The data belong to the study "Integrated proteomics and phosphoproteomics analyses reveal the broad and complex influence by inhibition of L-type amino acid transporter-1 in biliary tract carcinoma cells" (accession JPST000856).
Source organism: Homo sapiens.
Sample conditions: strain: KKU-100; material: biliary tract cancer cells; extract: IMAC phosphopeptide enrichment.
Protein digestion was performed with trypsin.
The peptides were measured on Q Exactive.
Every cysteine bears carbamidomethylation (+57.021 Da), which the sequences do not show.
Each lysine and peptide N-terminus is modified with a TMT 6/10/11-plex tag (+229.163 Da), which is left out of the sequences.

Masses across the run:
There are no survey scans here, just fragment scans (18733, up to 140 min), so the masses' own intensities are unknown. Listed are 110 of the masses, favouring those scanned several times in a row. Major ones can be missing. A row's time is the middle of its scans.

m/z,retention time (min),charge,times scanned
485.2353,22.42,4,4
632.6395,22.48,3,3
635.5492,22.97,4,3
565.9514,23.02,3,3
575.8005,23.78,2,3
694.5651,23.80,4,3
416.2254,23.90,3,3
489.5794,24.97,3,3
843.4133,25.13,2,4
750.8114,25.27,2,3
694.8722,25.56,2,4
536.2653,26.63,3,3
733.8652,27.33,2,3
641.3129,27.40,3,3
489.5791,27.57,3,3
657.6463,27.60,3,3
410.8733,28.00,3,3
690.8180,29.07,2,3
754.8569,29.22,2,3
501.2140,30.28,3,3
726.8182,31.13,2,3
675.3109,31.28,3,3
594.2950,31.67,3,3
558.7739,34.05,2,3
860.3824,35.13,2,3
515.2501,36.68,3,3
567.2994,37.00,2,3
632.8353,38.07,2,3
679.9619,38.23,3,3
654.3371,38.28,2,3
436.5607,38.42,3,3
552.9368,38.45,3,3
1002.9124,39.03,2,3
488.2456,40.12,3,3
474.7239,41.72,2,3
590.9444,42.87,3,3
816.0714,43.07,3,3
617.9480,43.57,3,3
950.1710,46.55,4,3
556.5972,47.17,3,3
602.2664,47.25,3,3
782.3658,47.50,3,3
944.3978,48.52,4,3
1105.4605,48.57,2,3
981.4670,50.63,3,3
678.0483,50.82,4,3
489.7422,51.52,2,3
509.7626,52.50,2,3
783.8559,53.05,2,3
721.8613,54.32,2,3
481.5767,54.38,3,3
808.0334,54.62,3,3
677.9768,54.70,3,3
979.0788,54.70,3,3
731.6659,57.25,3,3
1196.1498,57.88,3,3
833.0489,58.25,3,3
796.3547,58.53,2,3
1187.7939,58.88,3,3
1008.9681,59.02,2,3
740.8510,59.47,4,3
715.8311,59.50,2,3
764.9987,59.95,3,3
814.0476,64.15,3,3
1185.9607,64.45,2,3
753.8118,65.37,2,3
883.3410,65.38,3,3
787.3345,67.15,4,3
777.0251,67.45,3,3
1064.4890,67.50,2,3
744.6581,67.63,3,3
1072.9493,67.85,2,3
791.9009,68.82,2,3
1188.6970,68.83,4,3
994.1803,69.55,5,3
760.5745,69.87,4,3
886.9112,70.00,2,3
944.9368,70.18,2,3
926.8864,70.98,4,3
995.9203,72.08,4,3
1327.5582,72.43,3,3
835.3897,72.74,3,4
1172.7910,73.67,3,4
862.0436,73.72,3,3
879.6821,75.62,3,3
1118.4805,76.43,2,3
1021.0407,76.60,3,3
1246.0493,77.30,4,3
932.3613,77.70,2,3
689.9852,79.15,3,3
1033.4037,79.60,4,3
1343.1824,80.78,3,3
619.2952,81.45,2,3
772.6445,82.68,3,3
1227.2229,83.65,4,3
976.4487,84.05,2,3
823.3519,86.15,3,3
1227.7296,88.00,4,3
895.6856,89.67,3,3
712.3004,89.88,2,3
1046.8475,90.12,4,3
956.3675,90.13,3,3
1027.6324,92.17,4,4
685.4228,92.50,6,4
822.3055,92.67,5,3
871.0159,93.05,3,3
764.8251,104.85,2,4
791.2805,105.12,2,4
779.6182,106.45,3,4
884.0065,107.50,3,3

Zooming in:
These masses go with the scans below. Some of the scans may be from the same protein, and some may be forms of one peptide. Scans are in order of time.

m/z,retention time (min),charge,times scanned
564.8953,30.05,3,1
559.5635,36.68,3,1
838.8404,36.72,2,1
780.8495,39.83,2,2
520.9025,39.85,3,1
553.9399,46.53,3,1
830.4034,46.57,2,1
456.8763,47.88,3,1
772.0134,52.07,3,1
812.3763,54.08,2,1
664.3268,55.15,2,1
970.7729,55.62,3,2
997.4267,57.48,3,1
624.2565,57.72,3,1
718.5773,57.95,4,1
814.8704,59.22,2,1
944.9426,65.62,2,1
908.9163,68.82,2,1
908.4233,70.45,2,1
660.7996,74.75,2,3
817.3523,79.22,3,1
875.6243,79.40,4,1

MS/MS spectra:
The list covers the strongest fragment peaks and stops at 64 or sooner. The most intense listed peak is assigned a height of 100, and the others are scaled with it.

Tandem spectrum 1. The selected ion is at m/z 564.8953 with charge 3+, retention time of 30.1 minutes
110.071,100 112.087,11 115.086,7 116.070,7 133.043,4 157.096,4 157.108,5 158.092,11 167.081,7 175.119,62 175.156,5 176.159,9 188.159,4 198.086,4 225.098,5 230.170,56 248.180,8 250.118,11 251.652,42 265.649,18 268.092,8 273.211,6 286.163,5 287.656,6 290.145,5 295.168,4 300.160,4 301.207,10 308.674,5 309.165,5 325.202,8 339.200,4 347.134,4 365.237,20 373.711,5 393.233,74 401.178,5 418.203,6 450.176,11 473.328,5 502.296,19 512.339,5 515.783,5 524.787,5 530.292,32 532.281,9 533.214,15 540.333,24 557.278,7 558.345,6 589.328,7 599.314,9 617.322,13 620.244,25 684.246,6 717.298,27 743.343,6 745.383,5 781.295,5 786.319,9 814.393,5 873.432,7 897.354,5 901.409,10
Interpreted peaks: 175.119 (y1); 290.145 (y2); 450.176 (y3); 684.246 (y5); 781.295 (y6); 393.233 (b1); 530.292 (b2); 265.649 (b2^2); 617.322 (b3); 309.165 (b3^2); 745.383 (b4); 157.108 (y1-18); 158.092 (y1-17); 533.214 (y4-64); 620.244 (y5-64); 717.298 (y6-64); 599.314 (b3-18); 300.160 (b3-18^2); 365.237 (a1); 502.296 (a2); 589.328 (a3); 225.098 (internal-HS); 110.071 (imm(H)); 112.087 (imm(R-17)); 133.043 (imm(C(cam))); 230.170 (cleaved tag)
Best candidate: YHSQS[Phospho]PSM[Oxidation]CDR
Est. probability: 98%

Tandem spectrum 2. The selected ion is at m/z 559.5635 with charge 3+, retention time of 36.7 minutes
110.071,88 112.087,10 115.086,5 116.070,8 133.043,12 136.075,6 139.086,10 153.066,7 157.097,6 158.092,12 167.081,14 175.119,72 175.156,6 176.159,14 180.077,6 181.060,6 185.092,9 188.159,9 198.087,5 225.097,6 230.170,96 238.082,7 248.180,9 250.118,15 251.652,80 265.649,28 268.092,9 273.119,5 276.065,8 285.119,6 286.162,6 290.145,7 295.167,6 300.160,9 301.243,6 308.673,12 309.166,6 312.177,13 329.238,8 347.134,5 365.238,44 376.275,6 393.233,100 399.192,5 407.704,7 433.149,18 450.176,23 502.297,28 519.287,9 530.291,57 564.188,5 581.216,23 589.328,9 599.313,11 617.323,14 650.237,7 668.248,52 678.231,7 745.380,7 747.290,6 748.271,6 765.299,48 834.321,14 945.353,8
Compared with scan 1, this peptide measures about 16.00 Da lighter. Recurring here: scan 1's b2, b2^2, b3, b3^2, b4, y1, y2 and y3. Moved by the same mass: that scan's y5 to 668.248, y6 to 765.299.
Interpreted peaks: 175.119 (y1); 290.145 (y2); 450.176 (y3); 581.216 (y4); 668.248 (y5); 765.299 (y6); 393.233 (b1); 530.291 (b2); 265.649 (b2^2); 617.323 (b3); 309.166 (b3^2); 745.380 (b4); 158.092 (y1-17); 273.119 (y2-17); 433.149 (y3-17); 564.188 (y4-17); 650.237 (y5-18); 747.290 (y6-18); 748.271 (y6-17); 834.321 (y7-98); 599.313 (b3-18); 300.160 (b3-18^2); 407.704 (b5-98^2); 365.238 (a1); 502.297 (a2); 589.328 (a3); 157.097 (internal-PS-28); 167.081 (internal-PS-18); 185.092 (internal-PS); 225.097 (internal-HS); 276.065 (internal-CD); 110.071 (imm(H)); 112.087 (imm(R-17)); 133.043 (imm(C(cam))); 136.075 (imm(Y)); 230.170 (cleaved tag)
Best candidate: YHSQS[Phospho]PSMCDR
Est. probability: 99%

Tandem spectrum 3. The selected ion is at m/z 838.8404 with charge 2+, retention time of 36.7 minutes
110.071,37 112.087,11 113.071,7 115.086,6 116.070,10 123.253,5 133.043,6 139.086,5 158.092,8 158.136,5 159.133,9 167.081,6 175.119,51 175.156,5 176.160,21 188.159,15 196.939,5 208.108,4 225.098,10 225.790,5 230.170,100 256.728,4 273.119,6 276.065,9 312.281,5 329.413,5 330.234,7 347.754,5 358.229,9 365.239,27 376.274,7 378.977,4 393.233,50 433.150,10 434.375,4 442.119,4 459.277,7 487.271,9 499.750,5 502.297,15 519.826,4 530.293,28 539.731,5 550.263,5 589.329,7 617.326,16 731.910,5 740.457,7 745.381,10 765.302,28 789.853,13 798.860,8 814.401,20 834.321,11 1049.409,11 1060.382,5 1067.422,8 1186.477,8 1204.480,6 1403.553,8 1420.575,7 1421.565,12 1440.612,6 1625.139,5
The same neutral mass as scan 2, in a different charge state and at about the same time. The peaks in common include that scan's b1, b2, b3, b4, y1 and y6.
Interpreted peaks: 175.119 (y1); 765.302 (y6); 393.233 (b1); 530.293 (b2); 617.326 (b3); 745.381 (b4); 158.092 (y1-17); 273.119 (y2-17); 433.150 (y3-17); 834.321 (y7-98); 1049.409 (y9-98); 1186.477 (y10-98); 814.401 (b5-98); 499.750 (b7-98^2); 539.731 (b7-18^2); 365.239 (a1); 502.297 (a2); 589.329 (a3); 789.853 (parent-98^2); 225.098 (internal-HS); 276.065 (internal-CD); 110.071 (imm(H)); 112.087 (imm(R-17)); 133.043 (imm(C(cam))); 230.170 (cleaved tag)
Best candidate: YHSQS[Phospho]PSMCDR
Est. probability: 99%

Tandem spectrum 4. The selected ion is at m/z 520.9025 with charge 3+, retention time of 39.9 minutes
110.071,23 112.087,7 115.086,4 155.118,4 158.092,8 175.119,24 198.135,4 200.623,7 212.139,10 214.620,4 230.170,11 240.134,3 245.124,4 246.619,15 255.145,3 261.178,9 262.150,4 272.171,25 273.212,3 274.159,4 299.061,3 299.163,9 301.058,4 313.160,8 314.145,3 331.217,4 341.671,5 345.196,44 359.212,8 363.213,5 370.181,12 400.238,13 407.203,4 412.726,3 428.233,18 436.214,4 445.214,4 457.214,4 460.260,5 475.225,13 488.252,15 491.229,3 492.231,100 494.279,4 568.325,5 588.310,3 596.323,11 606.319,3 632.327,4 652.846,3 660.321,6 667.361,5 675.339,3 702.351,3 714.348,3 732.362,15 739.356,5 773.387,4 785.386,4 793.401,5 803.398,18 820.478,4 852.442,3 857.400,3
Interpreted peaks: 175.119 (y1); 262.150 (y2); 436.214 (y4); 606.319 (y6); 345.196 (b1); 492.231 (b2); 660.321 (b4); 158.092 (y1-17); 245.124 (y2-17); 475.225 (y5-18); 588.310 (y6-18); 675.339 (y7-98); 732.362 (y8-98); 803.398 (y9-98); 428.233 (b2-64); 596.323 (b4-64); 667.361 (b5-64); 857.400 (b7-98); 632.327 (a4); 240.134 (internal-PAA); 112.087 (imm(R-17)); 230.170 (cleaved tag)
Best candidate: DM[Oxidation]PAAGS[Phospho]LGSSSR
Est. probability: 85%
Next best: DM[Oxidation]PAAGSLGS[Phospho]SSR (confidence 5%)
The doubt is over which residue is modified.

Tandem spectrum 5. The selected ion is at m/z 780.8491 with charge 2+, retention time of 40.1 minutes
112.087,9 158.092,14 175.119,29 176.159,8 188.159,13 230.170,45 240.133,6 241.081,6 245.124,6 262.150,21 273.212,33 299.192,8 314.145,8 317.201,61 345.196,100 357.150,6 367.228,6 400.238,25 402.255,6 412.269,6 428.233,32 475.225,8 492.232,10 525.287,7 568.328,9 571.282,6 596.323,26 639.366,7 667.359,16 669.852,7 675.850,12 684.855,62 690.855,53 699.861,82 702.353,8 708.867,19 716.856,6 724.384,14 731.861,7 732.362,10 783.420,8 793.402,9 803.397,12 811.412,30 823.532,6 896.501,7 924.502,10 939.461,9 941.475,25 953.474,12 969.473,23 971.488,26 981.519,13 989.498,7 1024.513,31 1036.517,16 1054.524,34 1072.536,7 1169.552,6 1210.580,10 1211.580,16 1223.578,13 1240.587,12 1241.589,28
Same neutral mass as scan 4, at another charge and at about the same time. A modification may sit on another residue here, which would move the fragments between the two sites. Shared peaks include scan 4's b1, b2, y1 and y2.
Interpreted peaks: 175.119 (y1); 262.150 (y2); 345.196 (b1); 492.232 (b2); 158.092 (y1-17); 245.124 (y2-17); 475.225 (y5-98); 732.362 (y8-98); 803.397 (y9-98); 971.488 (y11-98); 428.233 (b2-64); 525.287 (b3-64); 571.282 (b3-18); 596.323 (b4-64); 667.359 (b5-64); 724.384 (b6-64); 811.412 (b7-64); 924.502 (b8-64); 981.519 (b9-64); 317.201 (a1); 731.861 (parent-98^2); 240.133 (internal-PAA); 112.087 (imm(R-17)); 230.170 (cleaved tag)
Best candidate: DM[Oxidation]PAAGSLGSS[Phospho]SR
Est. probability: 60%
Next best: DM[Oxidation]PAAGSLGS[Phospho]SSR (confidence 25%); DM[Oxidation]PAAGS[Phospho]LGSSSR (confidence 15%)
The doubt is over which residue is modified.

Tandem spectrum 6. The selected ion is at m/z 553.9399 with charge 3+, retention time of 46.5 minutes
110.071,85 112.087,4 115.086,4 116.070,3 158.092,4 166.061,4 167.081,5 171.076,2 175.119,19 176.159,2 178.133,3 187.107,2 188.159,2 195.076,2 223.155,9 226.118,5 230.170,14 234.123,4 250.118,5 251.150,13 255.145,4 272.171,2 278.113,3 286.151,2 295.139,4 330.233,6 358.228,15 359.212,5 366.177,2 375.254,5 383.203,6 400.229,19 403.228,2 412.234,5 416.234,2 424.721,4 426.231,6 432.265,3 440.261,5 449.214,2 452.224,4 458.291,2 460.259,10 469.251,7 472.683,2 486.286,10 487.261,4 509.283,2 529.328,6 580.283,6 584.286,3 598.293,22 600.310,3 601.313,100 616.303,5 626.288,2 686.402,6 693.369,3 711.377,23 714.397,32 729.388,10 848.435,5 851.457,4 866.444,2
Interpreted peaks: 175.119 (y1); 400.229 (y3); 358.228 (b1); 486.286 (b2); 601.313 (b3); 714.397 (b4); 851.457 (b5); 426.231 (b5^2); 158.092 (y1-17); 286.151 (y2-17); 383.203 (y3-17); 469.251 (y4-98); 598.293 (y5-98); 711.377 (y6-98); 848.435 (y7-98); 424.721 (y7-98^2); 584.286 (b3-17); 330.233 (a1); 458.291 (a2); 686.402 (a4); 223.155 (internal-LH-28); 226.118 (internal-PQ); 251.150 (internal-LH); 366.177 (internal-DLH); 110.071 (imm(H)); 112.087 (imm(R-17)); 230.170 (cleaved tag)
Best candidate: QQDLHLES[Phospho]PQR
Est. probability: 99%

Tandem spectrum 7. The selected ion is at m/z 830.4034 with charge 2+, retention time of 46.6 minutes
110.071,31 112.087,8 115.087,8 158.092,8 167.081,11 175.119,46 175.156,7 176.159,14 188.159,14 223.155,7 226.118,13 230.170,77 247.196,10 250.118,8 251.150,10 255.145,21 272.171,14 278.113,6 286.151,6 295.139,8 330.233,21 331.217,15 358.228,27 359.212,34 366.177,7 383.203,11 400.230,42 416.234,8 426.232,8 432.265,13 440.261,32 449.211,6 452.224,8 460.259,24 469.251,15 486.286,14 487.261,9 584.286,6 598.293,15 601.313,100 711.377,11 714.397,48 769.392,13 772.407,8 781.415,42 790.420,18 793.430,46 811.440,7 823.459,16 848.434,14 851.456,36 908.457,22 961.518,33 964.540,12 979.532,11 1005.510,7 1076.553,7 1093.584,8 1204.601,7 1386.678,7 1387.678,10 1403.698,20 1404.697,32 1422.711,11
Same neutral mass as scan 6, at another charge and at about the same time. The peaks in common include scan 6's b1, b2, b3, b4, b5, b5^2, y1 and y3.
Interpreted peaks: 175.119 (y1); 400.230 (y3); 358.228 (b1); 486.286 (b2); 601.313 (b3); 714.397 (b4); 851.456 (b5); 426.232 (b5^2); 964.540 (b6); 1093.584 (b7); 158.092 (y1-17); 286.151 (y2-17); 383.203 (y3-17); 469.251 (y4-98); 598.293 (y5-98); 711.377 (y6-98); 848.434 (y7-98); 961.518 (y8-98); 1204.601 (y10-98); 584.286 (b3-17); 1076.553 (b7-17); 330.233 (a1); 823.459 (a5); 781.415 (parent-98^2); 223.155 (internal-LH-28); 226.118 (internal-PQ); 251.150 (internal-LH); 366.177 (internal-DLH); 110.071 (imm(H)); 112.087 (imm(R-17)); 230.170 (cleaved tag)
Best candidate: QQDLHLES[Phospho]PQR
Est. probability: 99%

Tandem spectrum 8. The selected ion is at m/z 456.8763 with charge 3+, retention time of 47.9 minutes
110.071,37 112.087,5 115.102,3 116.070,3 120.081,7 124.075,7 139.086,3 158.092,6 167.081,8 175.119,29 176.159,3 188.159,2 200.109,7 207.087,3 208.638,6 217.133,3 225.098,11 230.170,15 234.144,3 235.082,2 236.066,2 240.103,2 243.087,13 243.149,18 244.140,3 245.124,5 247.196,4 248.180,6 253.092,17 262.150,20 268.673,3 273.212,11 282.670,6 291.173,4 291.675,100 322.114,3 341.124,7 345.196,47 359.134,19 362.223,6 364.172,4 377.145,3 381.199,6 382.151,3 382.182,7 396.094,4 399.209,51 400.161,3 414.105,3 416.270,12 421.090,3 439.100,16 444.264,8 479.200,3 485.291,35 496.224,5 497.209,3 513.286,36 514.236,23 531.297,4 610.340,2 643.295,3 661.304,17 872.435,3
Interpreted peaks: 175.119 (y1); 262.150 (y2); 399.209 (y3); 200.109 (y3^2); 514.236 (y4); 661.304 (y5); 345.196 (b1); 444.264 (b2); 158.092 (y1-17); 244.140 (y2-18); 245.124 (y2-17); 381.199 (y3-18); 382.182 (y3-17); 496.224 (y4-18); 497.209 (y4-17); 643.295 (y5-18); 513.286 (b3-98); 610.340 (b4-98); 872.435 (b6-98); 416.270 (a2); 207.087 (internal-HS-18); 225.098 (internal-HS); 253.092 (internal-DH); 400.161 (internal-FDH); 110.071 (imm(H)); 112.087 (imm(R-17)); 120.081 (imm(F)); 230.170 (cleaved tag)
Best candidate: DVS[Phospho]PFDHSR
Est. probability: 99%

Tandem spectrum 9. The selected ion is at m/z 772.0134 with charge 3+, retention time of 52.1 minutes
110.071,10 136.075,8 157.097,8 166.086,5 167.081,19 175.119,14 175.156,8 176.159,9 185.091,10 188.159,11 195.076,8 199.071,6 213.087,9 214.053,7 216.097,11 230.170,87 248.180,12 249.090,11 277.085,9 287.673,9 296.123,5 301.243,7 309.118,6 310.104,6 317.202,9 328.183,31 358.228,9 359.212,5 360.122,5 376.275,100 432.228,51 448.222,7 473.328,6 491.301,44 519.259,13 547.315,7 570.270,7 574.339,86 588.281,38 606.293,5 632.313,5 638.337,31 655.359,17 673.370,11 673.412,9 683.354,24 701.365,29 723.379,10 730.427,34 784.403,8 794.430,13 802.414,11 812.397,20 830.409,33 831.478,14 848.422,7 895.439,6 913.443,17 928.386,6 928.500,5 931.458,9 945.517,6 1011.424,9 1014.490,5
Interpreted peaks: 376.275 (y1); 491.301 (y2); 638.337 (y3); 794.430 (y5); 317.202 (b1); 432.228 (b2); 519.259 (b3); 928.386 (b6); 574.339 (y3-64); 673.412 (y4-64); 730.427 (y5-64); 831.478 (y6-64); 945.517 (y7-64); 588.281 (b4-98); 701.365 (b5-98); 830.409 (b6-98); 931.458 (b7-98); 1011.424 (b7-18); 230.170 (cleaved tag)
Best candidate: SDSS[Phospho]LETM[Oxidation]ENTGVM[Oxidation]DK
Est. probability: 85%
Next best: SDSSLET[Phospho]M[Oxidation]ENTGVM[Oxidation]DK (confidence 10%)
The doubt is over which residue is modified.

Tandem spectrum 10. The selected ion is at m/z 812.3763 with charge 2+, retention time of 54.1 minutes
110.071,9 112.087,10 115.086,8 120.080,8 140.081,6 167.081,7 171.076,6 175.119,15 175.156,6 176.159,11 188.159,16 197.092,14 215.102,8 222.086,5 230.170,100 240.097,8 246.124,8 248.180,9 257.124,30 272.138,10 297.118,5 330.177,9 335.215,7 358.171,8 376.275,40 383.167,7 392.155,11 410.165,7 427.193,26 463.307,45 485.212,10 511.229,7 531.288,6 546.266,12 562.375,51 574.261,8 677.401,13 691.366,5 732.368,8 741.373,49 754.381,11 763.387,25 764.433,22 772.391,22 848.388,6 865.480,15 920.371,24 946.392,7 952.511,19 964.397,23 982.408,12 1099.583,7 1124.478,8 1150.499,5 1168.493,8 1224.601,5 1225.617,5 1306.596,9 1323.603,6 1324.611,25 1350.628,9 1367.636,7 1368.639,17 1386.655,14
Interpreted peaks: no ion series assigned
Best candidate: unknown

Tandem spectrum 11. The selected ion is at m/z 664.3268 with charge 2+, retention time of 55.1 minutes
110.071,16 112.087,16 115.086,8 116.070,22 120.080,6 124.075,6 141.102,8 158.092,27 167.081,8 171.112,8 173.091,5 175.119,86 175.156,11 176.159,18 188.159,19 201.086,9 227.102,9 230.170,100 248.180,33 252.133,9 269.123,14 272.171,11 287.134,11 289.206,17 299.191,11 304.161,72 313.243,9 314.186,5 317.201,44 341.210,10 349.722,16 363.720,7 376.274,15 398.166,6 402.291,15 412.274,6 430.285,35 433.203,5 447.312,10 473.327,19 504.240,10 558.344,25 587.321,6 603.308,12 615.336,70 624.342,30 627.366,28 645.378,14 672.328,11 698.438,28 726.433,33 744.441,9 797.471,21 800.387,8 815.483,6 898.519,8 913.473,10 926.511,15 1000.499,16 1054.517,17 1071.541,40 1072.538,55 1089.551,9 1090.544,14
Interpreted peaks: 175.119 (y1); 304.161 (y2); 433.203 (y3); 504.240 (y4); 603.308 (y5); 317.201 (b1); 430.285 (b2); 558.344 (b3); 158.092 (y1-17); 287.134 (y2-17); 672.328 (y6-98); 800.387 (y7-98); 913.473 (y8-98); 412.274 (b2-18); 627.366 (b4-98); 726.433 (b5-98); 797.471 (b6-98); 926.511 (b7-98); 289.206 (a1); 402.291 (a2); 615.336 (parent-98^2); 171.112 (internal-VA); 173.091 (internal-AE-28); 201.086 (internal-AE); 112.087 (imm(R-17)); 230.170 (cleaved tag)
Best candidate: SLQS[Phospho]VAEER
Est. probability: 99%

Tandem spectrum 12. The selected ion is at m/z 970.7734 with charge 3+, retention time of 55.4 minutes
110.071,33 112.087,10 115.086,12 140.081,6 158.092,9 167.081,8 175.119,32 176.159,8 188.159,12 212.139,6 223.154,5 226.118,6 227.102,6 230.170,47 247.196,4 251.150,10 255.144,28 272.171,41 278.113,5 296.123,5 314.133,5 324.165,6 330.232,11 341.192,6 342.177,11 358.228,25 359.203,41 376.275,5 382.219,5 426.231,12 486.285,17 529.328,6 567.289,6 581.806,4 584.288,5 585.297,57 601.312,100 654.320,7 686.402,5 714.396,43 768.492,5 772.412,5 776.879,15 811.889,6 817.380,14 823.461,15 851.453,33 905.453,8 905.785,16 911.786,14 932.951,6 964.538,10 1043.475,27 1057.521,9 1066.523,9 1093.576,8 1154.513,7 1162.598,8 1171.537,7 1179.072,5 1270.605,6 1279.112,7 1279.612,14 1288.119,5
Compared with scan 6, the neutral mass is about 1250.50 Da heavier. The peaks in common include scan 6's b1, b2, b3, b4, b5, b5^2 and y1.
Interpreted peaks: 175.119 (y1); 272.171 (y2); 359.203 (y3); 585.297 (y5); 358.228 (b1); 486.285 (b2); 601.312 (b3); 714.396 (b4); 851.453 (b5); 426.231 (b5^2); 964.538 (b6); 1093.576 (b7); 158.092 (y1-17); 255.144 (y2-17); 341.192 (y3-18); 342.177 (y3-17); 567.289 (y5-18); 654.320 (y6-98); 817.380 (y7-98); 1043.475 (y9-98); 1171.537 (y10-98); 776.879 (y13-98^2); 584.288 (b3-17); 1162.598 (b8-98); 581.806 (b8-98^2); 772.412 (b11-98^2); 330.232 (a1); 686.402 (a4); 823.461 (a5); 223.154 (internal-LH-28); 226.118 (internal-PQ); 227.102 (internal-PE); 251.150 (internal-LH); 296.123 (internal-PES-18); 314.133 (internal-PES); 382.219 (internal-PQR); 110.071 (imm(H)); 112.087 (imm(R-17)); 230.170 (cleaved tag)
Best candidate: QQDLHLES[Phospho]PQRQPEYS[Phospho]PESPR
Est. probability: 99%

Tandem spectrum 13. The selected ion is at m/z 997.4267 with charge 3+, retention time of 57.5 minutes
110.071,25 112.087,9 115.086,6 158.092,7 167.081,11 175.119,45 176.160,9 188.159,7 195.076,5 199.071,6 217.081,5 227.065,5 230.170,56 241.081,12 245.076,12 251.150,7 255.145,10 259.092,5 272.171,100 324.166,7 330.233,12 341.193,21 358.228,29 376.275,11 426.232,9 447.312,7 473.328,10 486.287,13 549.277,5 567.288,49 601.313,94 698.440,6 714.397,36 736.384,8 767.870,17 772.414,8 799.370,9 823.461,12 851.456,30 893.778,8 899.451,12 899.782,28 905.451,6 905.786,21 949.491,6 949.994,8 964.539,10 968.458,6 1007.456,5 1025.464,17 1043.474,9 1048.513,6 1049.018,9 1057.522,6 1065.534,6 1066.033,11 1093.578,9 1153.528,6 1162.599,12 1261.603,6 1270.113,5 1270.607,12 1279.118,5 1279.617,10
Compared with scan 12, the neutral mass is about 79.96 Da heavier. The peaks in common include that scan's b3, b4, b5, b5^2, b6, b7, y1 and y2.
Interpreted peaks: 175.119 (y1); 272.171 (y2); 358.228 (b1); 486.287 (b2); 601.313 (b3); 714.397 (b4); 851.456 (b5); 426.232 (b5^2); 964.539 (b6); 1093.578 (b7); 158.092 (y1-17); 255.145 (y2-17); 341.193 (y3-98); 567.288 (y5-98); 1162.599 (b8-98); 772.414 (b11-98^2); 949.491 (b14-98^2); 330.233 (a1); 823.461 (a5); 251.150 (internal-LH); 110.071 (imm(H)); 112.087 (imm(R-17)); 230.170 (cleaved tag); 949.994 (b14-98^2 M+1)
Best candidate: QQDLHLES[Phospho]PQRQPEYS[Phospho]PES[Phospho]PR
Est. probability: 75%
Next best: QQDLHLES[Phospho]PQRQPEY[Phospho]SPES[Phospho]PR (confidence 20%)
The doubt is over which residue is modified.

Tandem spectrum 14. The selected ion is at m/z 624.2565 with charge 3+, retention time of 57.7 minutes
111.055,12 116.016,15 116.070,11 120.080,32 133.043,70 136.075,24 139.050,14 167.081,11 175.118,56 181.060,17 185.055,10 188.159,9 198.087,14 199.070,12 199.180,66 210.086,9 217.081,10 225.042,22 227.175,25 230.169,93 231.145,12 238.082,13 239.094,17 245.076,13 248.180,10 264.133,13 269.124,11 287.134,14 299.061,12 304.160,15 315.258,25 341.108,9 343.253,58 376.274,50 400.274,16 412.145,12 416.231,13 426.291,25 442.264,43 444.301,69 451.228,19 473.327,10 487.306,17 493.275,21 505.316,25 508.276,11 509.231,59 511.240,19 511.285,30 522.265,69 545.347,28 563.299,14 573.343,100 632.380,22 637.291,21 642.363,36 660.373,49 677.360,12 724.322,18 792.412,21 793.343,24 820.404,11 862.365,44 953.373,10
Interpreted peaks: 175.118 (y1); 304.160 (y2); 451.228 (y3); 522.265 (y4); 637.291 (y5); 724.322 (y6); 343.253 (b1); 444.301 (b2); 573.343 (b3); 660.373 (b4); 820.404 (b5); 287.134 (y2-17); 793.343 (y7-98); 953.373 (y8-98); 426.291 (b2-18); 642.363 (b4-18); 315.258 (a1); 545.347 (a3); 632.380 (a4); 792.412 (a5); 199.070 (internal-ES-18); 217.081 (internal-ES); 120.080 (imm(F)); 133.043 (imm(C(cam))); 230.169 (cleaved tag)
Best candidate: LTESCCS[Phospho]SDAFER
Est. probability: 95%

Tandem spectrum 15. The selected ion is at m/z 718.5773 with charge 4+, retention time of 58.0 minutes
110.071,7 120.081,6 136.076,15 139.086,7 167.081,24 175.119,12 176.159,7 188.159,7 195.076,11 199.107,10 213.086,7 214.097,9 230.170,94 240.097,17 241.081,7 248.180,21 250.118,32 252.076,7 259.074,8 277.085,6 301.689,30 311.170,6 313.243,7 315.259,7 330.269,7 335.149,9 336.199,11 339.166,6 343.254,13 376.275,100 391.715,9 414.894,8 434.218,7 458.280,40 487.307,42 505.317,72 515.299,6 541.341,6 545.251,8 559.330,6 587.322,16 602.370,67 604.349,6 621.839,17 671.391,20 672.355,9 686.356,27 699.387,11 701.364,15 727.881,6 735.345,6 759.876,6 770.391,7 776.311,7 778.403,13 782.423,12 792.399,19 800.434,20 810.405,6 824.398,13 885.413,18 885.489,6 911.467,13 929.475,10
Interpreted peaks: 376.275 (y1); 505.317 (y2); 602.370 (y3); 301.689 (y3^2); 343.254 (b1); 458.280 (b2); 587.322 (b3); 701.364 (b4); 735.345 (b8^2); 487.307 (y2-18); 671.391 (y4-98); 336.199 (y4-98^2); 800.434 (y5-98); 929.475 (y6-98); 770.391 (b5-98); 885.413 (b6-98); 621.839 (b7-98^2); 686.356 (b8-98^2); 759.876 (b9-98^2); 824.398 (b10-98^2); 315.259 (a1); 559.330 (a3); 259.074 (internal-EM[Oxidation]-18); 277.085 (internal-EM[Oxidation]); 230.170 (cleaved tag)
Best candidate: IDENS[Phospho]DKEM[Oxidation]EVEES[Phospho]PEK
Est. probability: 99%

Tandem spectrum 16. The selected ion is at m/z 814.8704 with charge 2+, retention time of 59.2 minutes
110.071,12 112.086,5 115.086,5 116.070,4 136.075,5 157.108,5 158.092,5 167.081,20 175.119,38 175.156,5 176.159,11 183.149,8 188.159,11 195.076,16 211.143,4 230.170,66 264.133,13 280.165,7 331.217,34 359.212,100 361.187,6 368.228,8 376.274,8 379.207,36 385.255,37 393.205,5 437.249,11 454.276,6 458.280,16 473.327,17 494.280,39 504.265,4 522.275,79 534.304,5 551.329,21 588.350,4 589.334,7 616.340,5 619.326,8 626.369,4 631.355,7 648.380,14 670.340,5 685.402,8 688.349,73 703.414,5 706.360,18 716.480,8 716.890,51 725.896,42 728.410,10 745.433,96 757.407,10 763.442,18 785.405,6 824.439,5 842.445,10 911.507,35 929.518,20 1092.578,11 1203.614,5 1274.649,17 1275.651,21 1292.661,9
Interpreted peaks: 175.119 (y1); 385.255 (y3); 359.212 (b1); 522.275 (b2); 619.326 (b3); 157.108 (y1-18); 158.092 (y1-17); 368.228 (y3-17); 454.276 (y4-98); 551.329 (y5-98); 648.380 (y6-98); 745.433 (y7-98); 504.265 (b2-18); 688.349 (b4-98); 785.405 (b5-98); 331.217 (a1); 494.280 (a2); 183.149 (internal-PL-28); 211.143 (internal-PL); 112.086 (imm(R-17)); 136.075 (imm(Y)); 230.170 (cleaved tag)
Best candidate: EYPS[Phospho]PPPS[Phospho]PLR
Est. probability: 99%

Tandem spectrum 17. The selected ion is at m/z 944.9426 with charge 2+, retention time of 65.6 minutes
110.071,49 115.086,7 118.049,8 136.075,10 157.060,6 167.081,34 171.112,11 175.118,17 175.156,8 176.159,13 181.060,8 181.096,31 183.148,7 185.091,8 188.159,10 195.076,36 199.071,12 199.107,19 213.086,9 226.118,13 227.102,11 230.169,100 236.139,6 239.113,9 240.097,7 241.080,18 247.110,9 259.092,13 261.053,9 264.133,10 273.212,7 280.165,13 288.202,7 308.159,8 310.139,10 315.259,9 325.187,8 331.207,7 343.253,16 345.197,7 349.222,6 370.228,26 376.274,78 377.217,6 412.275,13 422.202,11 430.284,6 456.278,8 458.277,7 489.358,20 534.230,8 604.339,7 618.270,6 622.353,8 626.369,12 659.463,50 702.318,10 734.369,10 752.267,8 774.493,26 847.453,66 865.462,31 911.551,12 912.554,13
Interpreted peaks: 376.274 (y1); 489.358 (y2); 659.463 (y4); 370.228 (b2-98); 273.212 (a1); 230.169 (cleaved tag)
Best candidate: AS[Phospho]S[Phospho]FADMMGILK
Est. probability: 90%

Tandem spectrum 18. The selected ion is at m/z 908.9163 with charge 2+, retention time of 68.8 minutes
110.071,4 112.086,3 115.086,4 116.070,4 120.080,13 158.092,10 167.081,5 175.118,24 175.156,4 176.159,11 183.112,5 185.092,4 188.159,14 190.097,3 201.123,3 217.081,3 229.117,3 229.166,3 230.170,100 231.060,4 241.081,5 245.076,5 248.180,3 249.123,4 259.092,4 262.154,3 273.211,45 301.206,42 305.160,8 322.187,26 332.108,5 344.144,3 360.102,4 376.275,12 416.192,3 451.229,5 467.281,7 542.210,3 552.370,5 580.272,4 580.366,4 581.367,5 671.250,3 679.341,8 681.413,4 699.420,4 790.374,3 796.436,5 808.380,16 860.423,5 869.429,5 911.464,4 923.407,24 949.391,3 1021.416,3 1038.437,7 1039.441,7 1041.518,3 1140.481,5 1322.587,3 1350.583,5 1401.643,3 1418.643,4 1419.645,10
Interpreted peaks: 175.118 (y1); 322.187 (y2); 451.229 (y3); 580.272 (y4); 679.341 (y5); 808.380 (y6); 923.407 (y7); 1038.437 (y8); 301.206 (b1); 158.092 (y1-17); 305.160 (y2-17); 790.374 (y6-18); 1021.416 (y8-17); 1418.643 (y12-98); 467.281 (b3-18); 580.366 (b4-18); 681.413 (b5-98); 796.436 (b6-98); 911.464 (b7-98); 273.211 (a1); 167.081 (internal-PS-18); 183.112 (internal-SL-18); 185.092 (internal-PS); 201.123 (internal-SL); 217.081 (internal-DE-28); 229.117 (internal-EV); 231.060 (internal-N[Deamidated]D); 241.081 (internal-EE-18); 245.076 (internal-DE); 259.092 (internal-EE); 344.144 (internal-DEV); 360.102 (internal-N[Deamidated]DE); 112.086 (imm(R-17)); 120.080 (imm(F)); 230.170 (cleaved tag); 1039.441 (y8 M+1)
Best candidate: APSLT[Phospho]N[Deamidated]DEVEEFR
Est. probability: 90%

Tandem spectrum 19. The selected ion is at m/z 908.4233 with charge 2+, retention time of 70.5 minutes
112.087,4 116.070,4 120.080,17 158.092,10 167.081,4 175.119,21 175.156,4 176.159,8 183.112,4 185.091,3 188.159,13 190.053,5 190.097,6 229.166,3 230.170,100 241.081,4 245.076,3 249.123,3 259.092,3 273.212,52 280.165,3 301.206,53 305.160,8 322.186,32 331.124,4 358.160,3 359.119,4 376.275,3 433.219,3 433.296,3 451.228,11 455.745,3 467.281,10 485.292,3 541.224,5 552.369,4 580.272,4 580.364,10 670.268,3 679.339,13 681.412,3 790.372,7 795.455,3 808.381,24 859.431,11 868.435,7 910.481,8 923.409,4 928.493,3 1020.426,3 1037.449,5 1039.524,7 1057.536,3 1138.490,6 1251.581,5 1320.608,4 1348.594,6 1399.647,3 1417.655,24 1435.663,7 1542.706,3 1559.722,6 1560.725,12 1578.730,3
Relative to scan 18, this peptide measures about 0.99 Da lighter. Recurring here: scan 18's b1, y1, y2, y3, y4, y5, y6 and y7. Shifted by that mass: that scan's y8 to 1037.449.
Interpreted peaks: 175.119 (y1); 322.186 (y2); 451.228 (y3); 580.272 (y4); 679.339 (y5); 808.381 (y6); 923.409 (y7); 1037.449 (y8); 1138.490 (y9); 1251.581 (y10); 301.206 (b1); 158.092 (y1-17); 305.160 (y2-17); 433.219 (y3-18); 790.372 (y6-18); 1020.426 (y8-17); 1320.608 (y11-98); 1417.655 (y12-98); 467.281 (b3-98); 580.364 (b4-98); 681.412 (b5-98); 795.455 (b6-98); 910.481 (b7-98); 1039.524 (b8-98); 1348.594 (b10-17); 273.212 (a1); 859.431 (parent-98^2); 241.081 (internal-EE-18); 245.076 (internal-DE); 259.092 (internal-EE); 331.124 (internal-TND); 358.160 (internal-EVE); 359.119 (internal-NDE); 112.087 (imm(R-17)); 120.080 (imm(F)); 230.170 (cleaved tag)
Best candidate: APS[Phospho]LTNDEVEEFR
Est. probability: 98%

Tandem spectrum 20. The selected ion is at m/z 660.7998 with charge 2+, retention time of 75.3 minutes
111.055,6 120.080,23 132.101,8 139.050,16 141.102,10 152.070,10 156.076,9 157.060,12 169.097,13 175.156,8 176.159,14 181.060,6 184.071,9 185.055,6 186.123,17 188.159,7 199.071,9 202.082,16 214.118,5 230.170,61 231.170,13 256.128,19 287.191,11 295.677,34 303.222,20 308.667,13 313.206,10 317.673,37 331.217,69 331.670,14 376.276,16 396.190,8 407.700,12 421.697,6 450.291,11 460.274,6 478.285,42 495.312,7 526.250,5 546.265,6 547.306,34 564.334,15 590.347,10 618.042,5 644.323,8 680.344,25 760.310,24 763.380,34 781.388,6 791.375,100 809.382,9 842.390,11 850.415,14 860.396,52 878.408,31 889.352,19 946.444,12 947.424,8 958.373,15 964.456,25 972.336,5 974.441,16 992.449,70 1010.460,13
Interpreted peaks: 132.101 (y1); 231.170 (y2); 331.217 (b1); 478.285 (b2); 760.310 (b4); 889.352 (b5); 460.274 (b2-18); 547.306 (b3-98); 791.375 (b5-98); 878.408 (b6-98); 958.373 (b6-18); 992.449 (b7-98); 303.222 (a1); 450.291 (a2); 184.071 (internal-SN-18); 186.123 (internal-NV-28); 202.082 (internal-SN); 214.118 (internal-NV); 120.080 (imm(F)); 230.170 (cleaved tag)
Best candidate: TFS[Phospho]DESNVL
Est. probability: 99%

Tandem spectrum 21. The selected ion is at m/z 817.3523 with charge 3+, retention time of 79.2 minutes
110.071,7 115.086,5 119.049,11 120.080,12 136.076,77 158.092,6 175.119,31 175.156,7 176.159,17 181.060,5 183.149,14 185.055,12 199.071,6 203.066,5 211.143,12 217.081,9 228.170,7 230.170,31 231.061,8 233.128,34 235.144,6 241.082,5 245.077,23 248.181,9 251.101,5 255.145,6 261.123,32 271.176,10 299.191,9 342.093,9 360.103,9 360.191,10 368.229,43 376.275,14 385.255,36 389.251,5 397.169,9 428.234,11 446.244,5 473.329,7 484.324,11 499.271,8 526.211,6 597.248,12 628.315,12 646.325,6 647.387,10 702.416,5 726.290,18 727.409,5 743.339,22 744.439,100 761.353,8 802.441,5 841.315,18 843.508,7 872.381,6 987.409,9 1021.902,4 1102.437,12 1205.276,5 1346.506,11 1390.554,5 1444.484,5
Interpreted peaks: 175.119 (y1); 385.255 (y3); 484.324 (y4); 647.387 (y5); 744.439 (y6); 843.508 (y7); 397.169 (b1); 526.211 (b2); 597.248 (b3); 726.290 (b4); 841.315 (b5); 1444.484 (b10); 158.092 (y1-17); 271.176 (y2-17); 368.229 (y3-17); 727.409 (y6-17); 428.234 (b2-98); 499.271 (b3-98); 628.315 (b4-98); 743.339 (b5-98); 872.381 (b6-98); 987.409 (b7-98); 1102.437 (b8-98); 1346.506 (b10-98); 183.149 (internal-PL-28); 203.066 (internal-DD-28); 211.143 (internal-PL); 217.081 (internal-ED-28); 231.061 (internal-DD); 233.128 (internal-PY-28); 245.077 (internal-ED); 261.123 (internal-PY); 342.093 (internal-DED-18); 360.103 (internal-DED); 360.191 (internal-YVP); 136.076 (imm(Y)); 230.170 (cleaved tag)
Best candidate: S[Phospho]EAEDEDDEDYVPYVPLR
Est. probability: 99%

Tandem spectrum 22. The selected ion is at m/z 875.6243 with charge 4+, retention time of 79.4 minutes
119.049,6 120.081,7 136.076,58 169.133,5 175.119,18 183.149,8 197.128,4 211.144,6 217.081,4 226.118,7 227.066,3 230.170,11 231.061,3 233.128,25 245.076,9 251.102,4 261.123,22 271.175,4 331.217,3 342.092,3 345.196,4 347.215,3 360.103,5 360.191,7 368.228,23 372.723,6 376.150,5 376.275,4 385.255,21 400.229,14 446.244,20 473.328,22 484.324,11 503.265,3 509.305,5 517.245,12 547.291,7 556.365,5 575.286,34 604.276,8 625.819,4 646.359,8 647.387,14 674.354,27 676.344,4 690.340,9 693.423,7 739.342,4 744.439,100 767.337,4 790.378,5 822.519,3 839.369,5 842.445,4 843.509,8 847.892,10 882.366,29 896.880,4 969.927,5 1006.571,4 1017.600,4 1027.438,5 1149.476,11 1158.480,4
Against scan 21, this peptide measures about 1049.43 Da heavier. The peaks in common include that scan's y1, y3, y4, y5, y6 and y7.
Interpreted peaks: 175.119 (y1); 385.255 (y3); 484.324 (y4); 647.387 (y5); 744.439 (y6); 372.723 (y6^2); 843.509 (y7); 1006.571 (y8); 625.819 (y10^2); 1027.438 (y17^2); 331.217 (b1); 446.244 (b2); 575.286 (b3); 674.354 (b4); 842.445 (b6); 271.175 (y2-17); 368.228 (y3-17); 839.369 (b14-98^2); 896.880 (b15-98^2); 547.291 (a3); 646.359 (a4); 169.133 (internal-VP-28); 183.149 (internal-PL-28); 197.128 (internal-VP); 211.144 (internal-PL); 217.081 (internal-DE-28); 226.118 (internal-PAG); 227.066 (internal-DE-18); 231.061 (internal-DD); 233.128 (internal-PY-28); 245.076 (internal-DE); 261.123 (internal-PY); 342.092 (internal-DED-18); 360.103 (internal-DED); 360.191 (internal-YVP); 136.076 (imm(Y)); 230.170 (cleaved tag)
Best candidate: TDEVPAGGS[Phospho]RS[Phospho]EAEDEDDEDYVPYVPLR
Est. probability: 98%

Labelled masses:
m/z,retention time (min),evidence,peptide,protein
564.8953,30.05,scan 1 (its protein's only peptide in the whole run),YHSQS[Phospho]PSM[Oxidation]CDR,FOXF1 (rests on one peptide)
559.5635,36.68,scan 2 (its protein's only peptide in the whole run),YHSQS[Phospho]PSMCDR,FOXF1 (rests on one peptide)
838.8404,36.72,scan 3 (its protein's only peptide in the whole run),YHSQS[Phospho]PSMCDR,FOXF1 (rests on one peptide)
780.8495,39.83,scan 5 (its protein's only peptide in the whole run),DM[Oxidation]PAAGSLGSS[Phospho]SR (site uncertain),FAT1 (rests on one peptide)
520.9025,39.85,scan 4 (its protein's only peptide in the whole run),DM[Oxidation]PAAGS[Phospho]LGSSSR (site uncertain),FAT1 (rests on one peptide)
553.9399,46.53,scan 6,QQDLHLES[Phospho]PQR,CCDC86
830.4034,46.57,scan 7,QQDLHLES[Phospho]PQR,CCDC86
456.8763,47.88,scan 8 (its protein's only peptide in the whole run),DVS[Phospho]PFDHSR,PTPN1 (rests on one peptide)
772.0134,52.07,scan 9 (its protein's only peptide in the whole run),SDSS[Phospho]LETM[Oxidation]ENTGVM[Oxidation]DK (site uncertain),INPP5F (rests on one peptide)
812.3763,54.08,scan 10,no label,-
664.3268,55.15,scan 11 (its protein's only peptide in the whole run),SLQS[Phospho]VAEER,RPL15 (rests on one peptide)
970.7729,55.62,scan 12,QQDLHLES[Phospho]PQRQPEYS[Phospho]PESPR,CCDC86
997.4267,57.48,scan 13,QQDLHLES[Phospho]PQRQPEYS[Phospho]PES[Phospho]PR (site uncertain),CCDC86
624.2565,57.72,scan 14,LTESCCS[Phospho]SDAFER,TMF1
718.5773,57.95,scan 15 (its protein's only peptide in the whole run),IDENS[Phospho]DKEM[Oxidation]EVEES[Phospho]PEK,FNBP4 (rests on one peptide)
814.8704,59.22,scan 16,EYPS[Phospho]PPPS[Phospho]PLR,TANC2
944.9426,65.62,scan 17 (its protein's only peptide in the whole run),AS[Phospho]S[Phospho]FADMMGILK,MTFR1L (rests on one peptide)
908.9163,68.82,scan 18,APSLT[Phospho]N[Deamidated]DEVEEFR,DDX10
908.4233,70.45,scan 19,APS[Phospho]LTNDEVEEFR,DDX10
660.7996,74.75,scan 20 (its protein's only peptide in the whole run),TFS[Phospho]DESNVL,ATP11C (rests on one peptide)
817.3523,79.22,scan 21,S[Phospho]EAEDEDDEDYVPYVPLR,DDX41
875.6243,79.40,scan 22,TDEVPAGGS[Phospho]RS[Phospho]EAEDEDDEDYVPYVPLR,DDX41

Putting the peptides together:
- Scans 6, 7, 12 and 13: 2 peptides of Coiled-coil domain-containing protein 86 (CCDC86, Q9H6F5). These scans cover residues 95-115 of its 360 residues.
- Scans 21 and 22: 2 peptides of Probable ATP-dependent RNA helicase DDX41 (DDX41, Q9UJV9). These scans cover residues 13-40 of its 622 residues.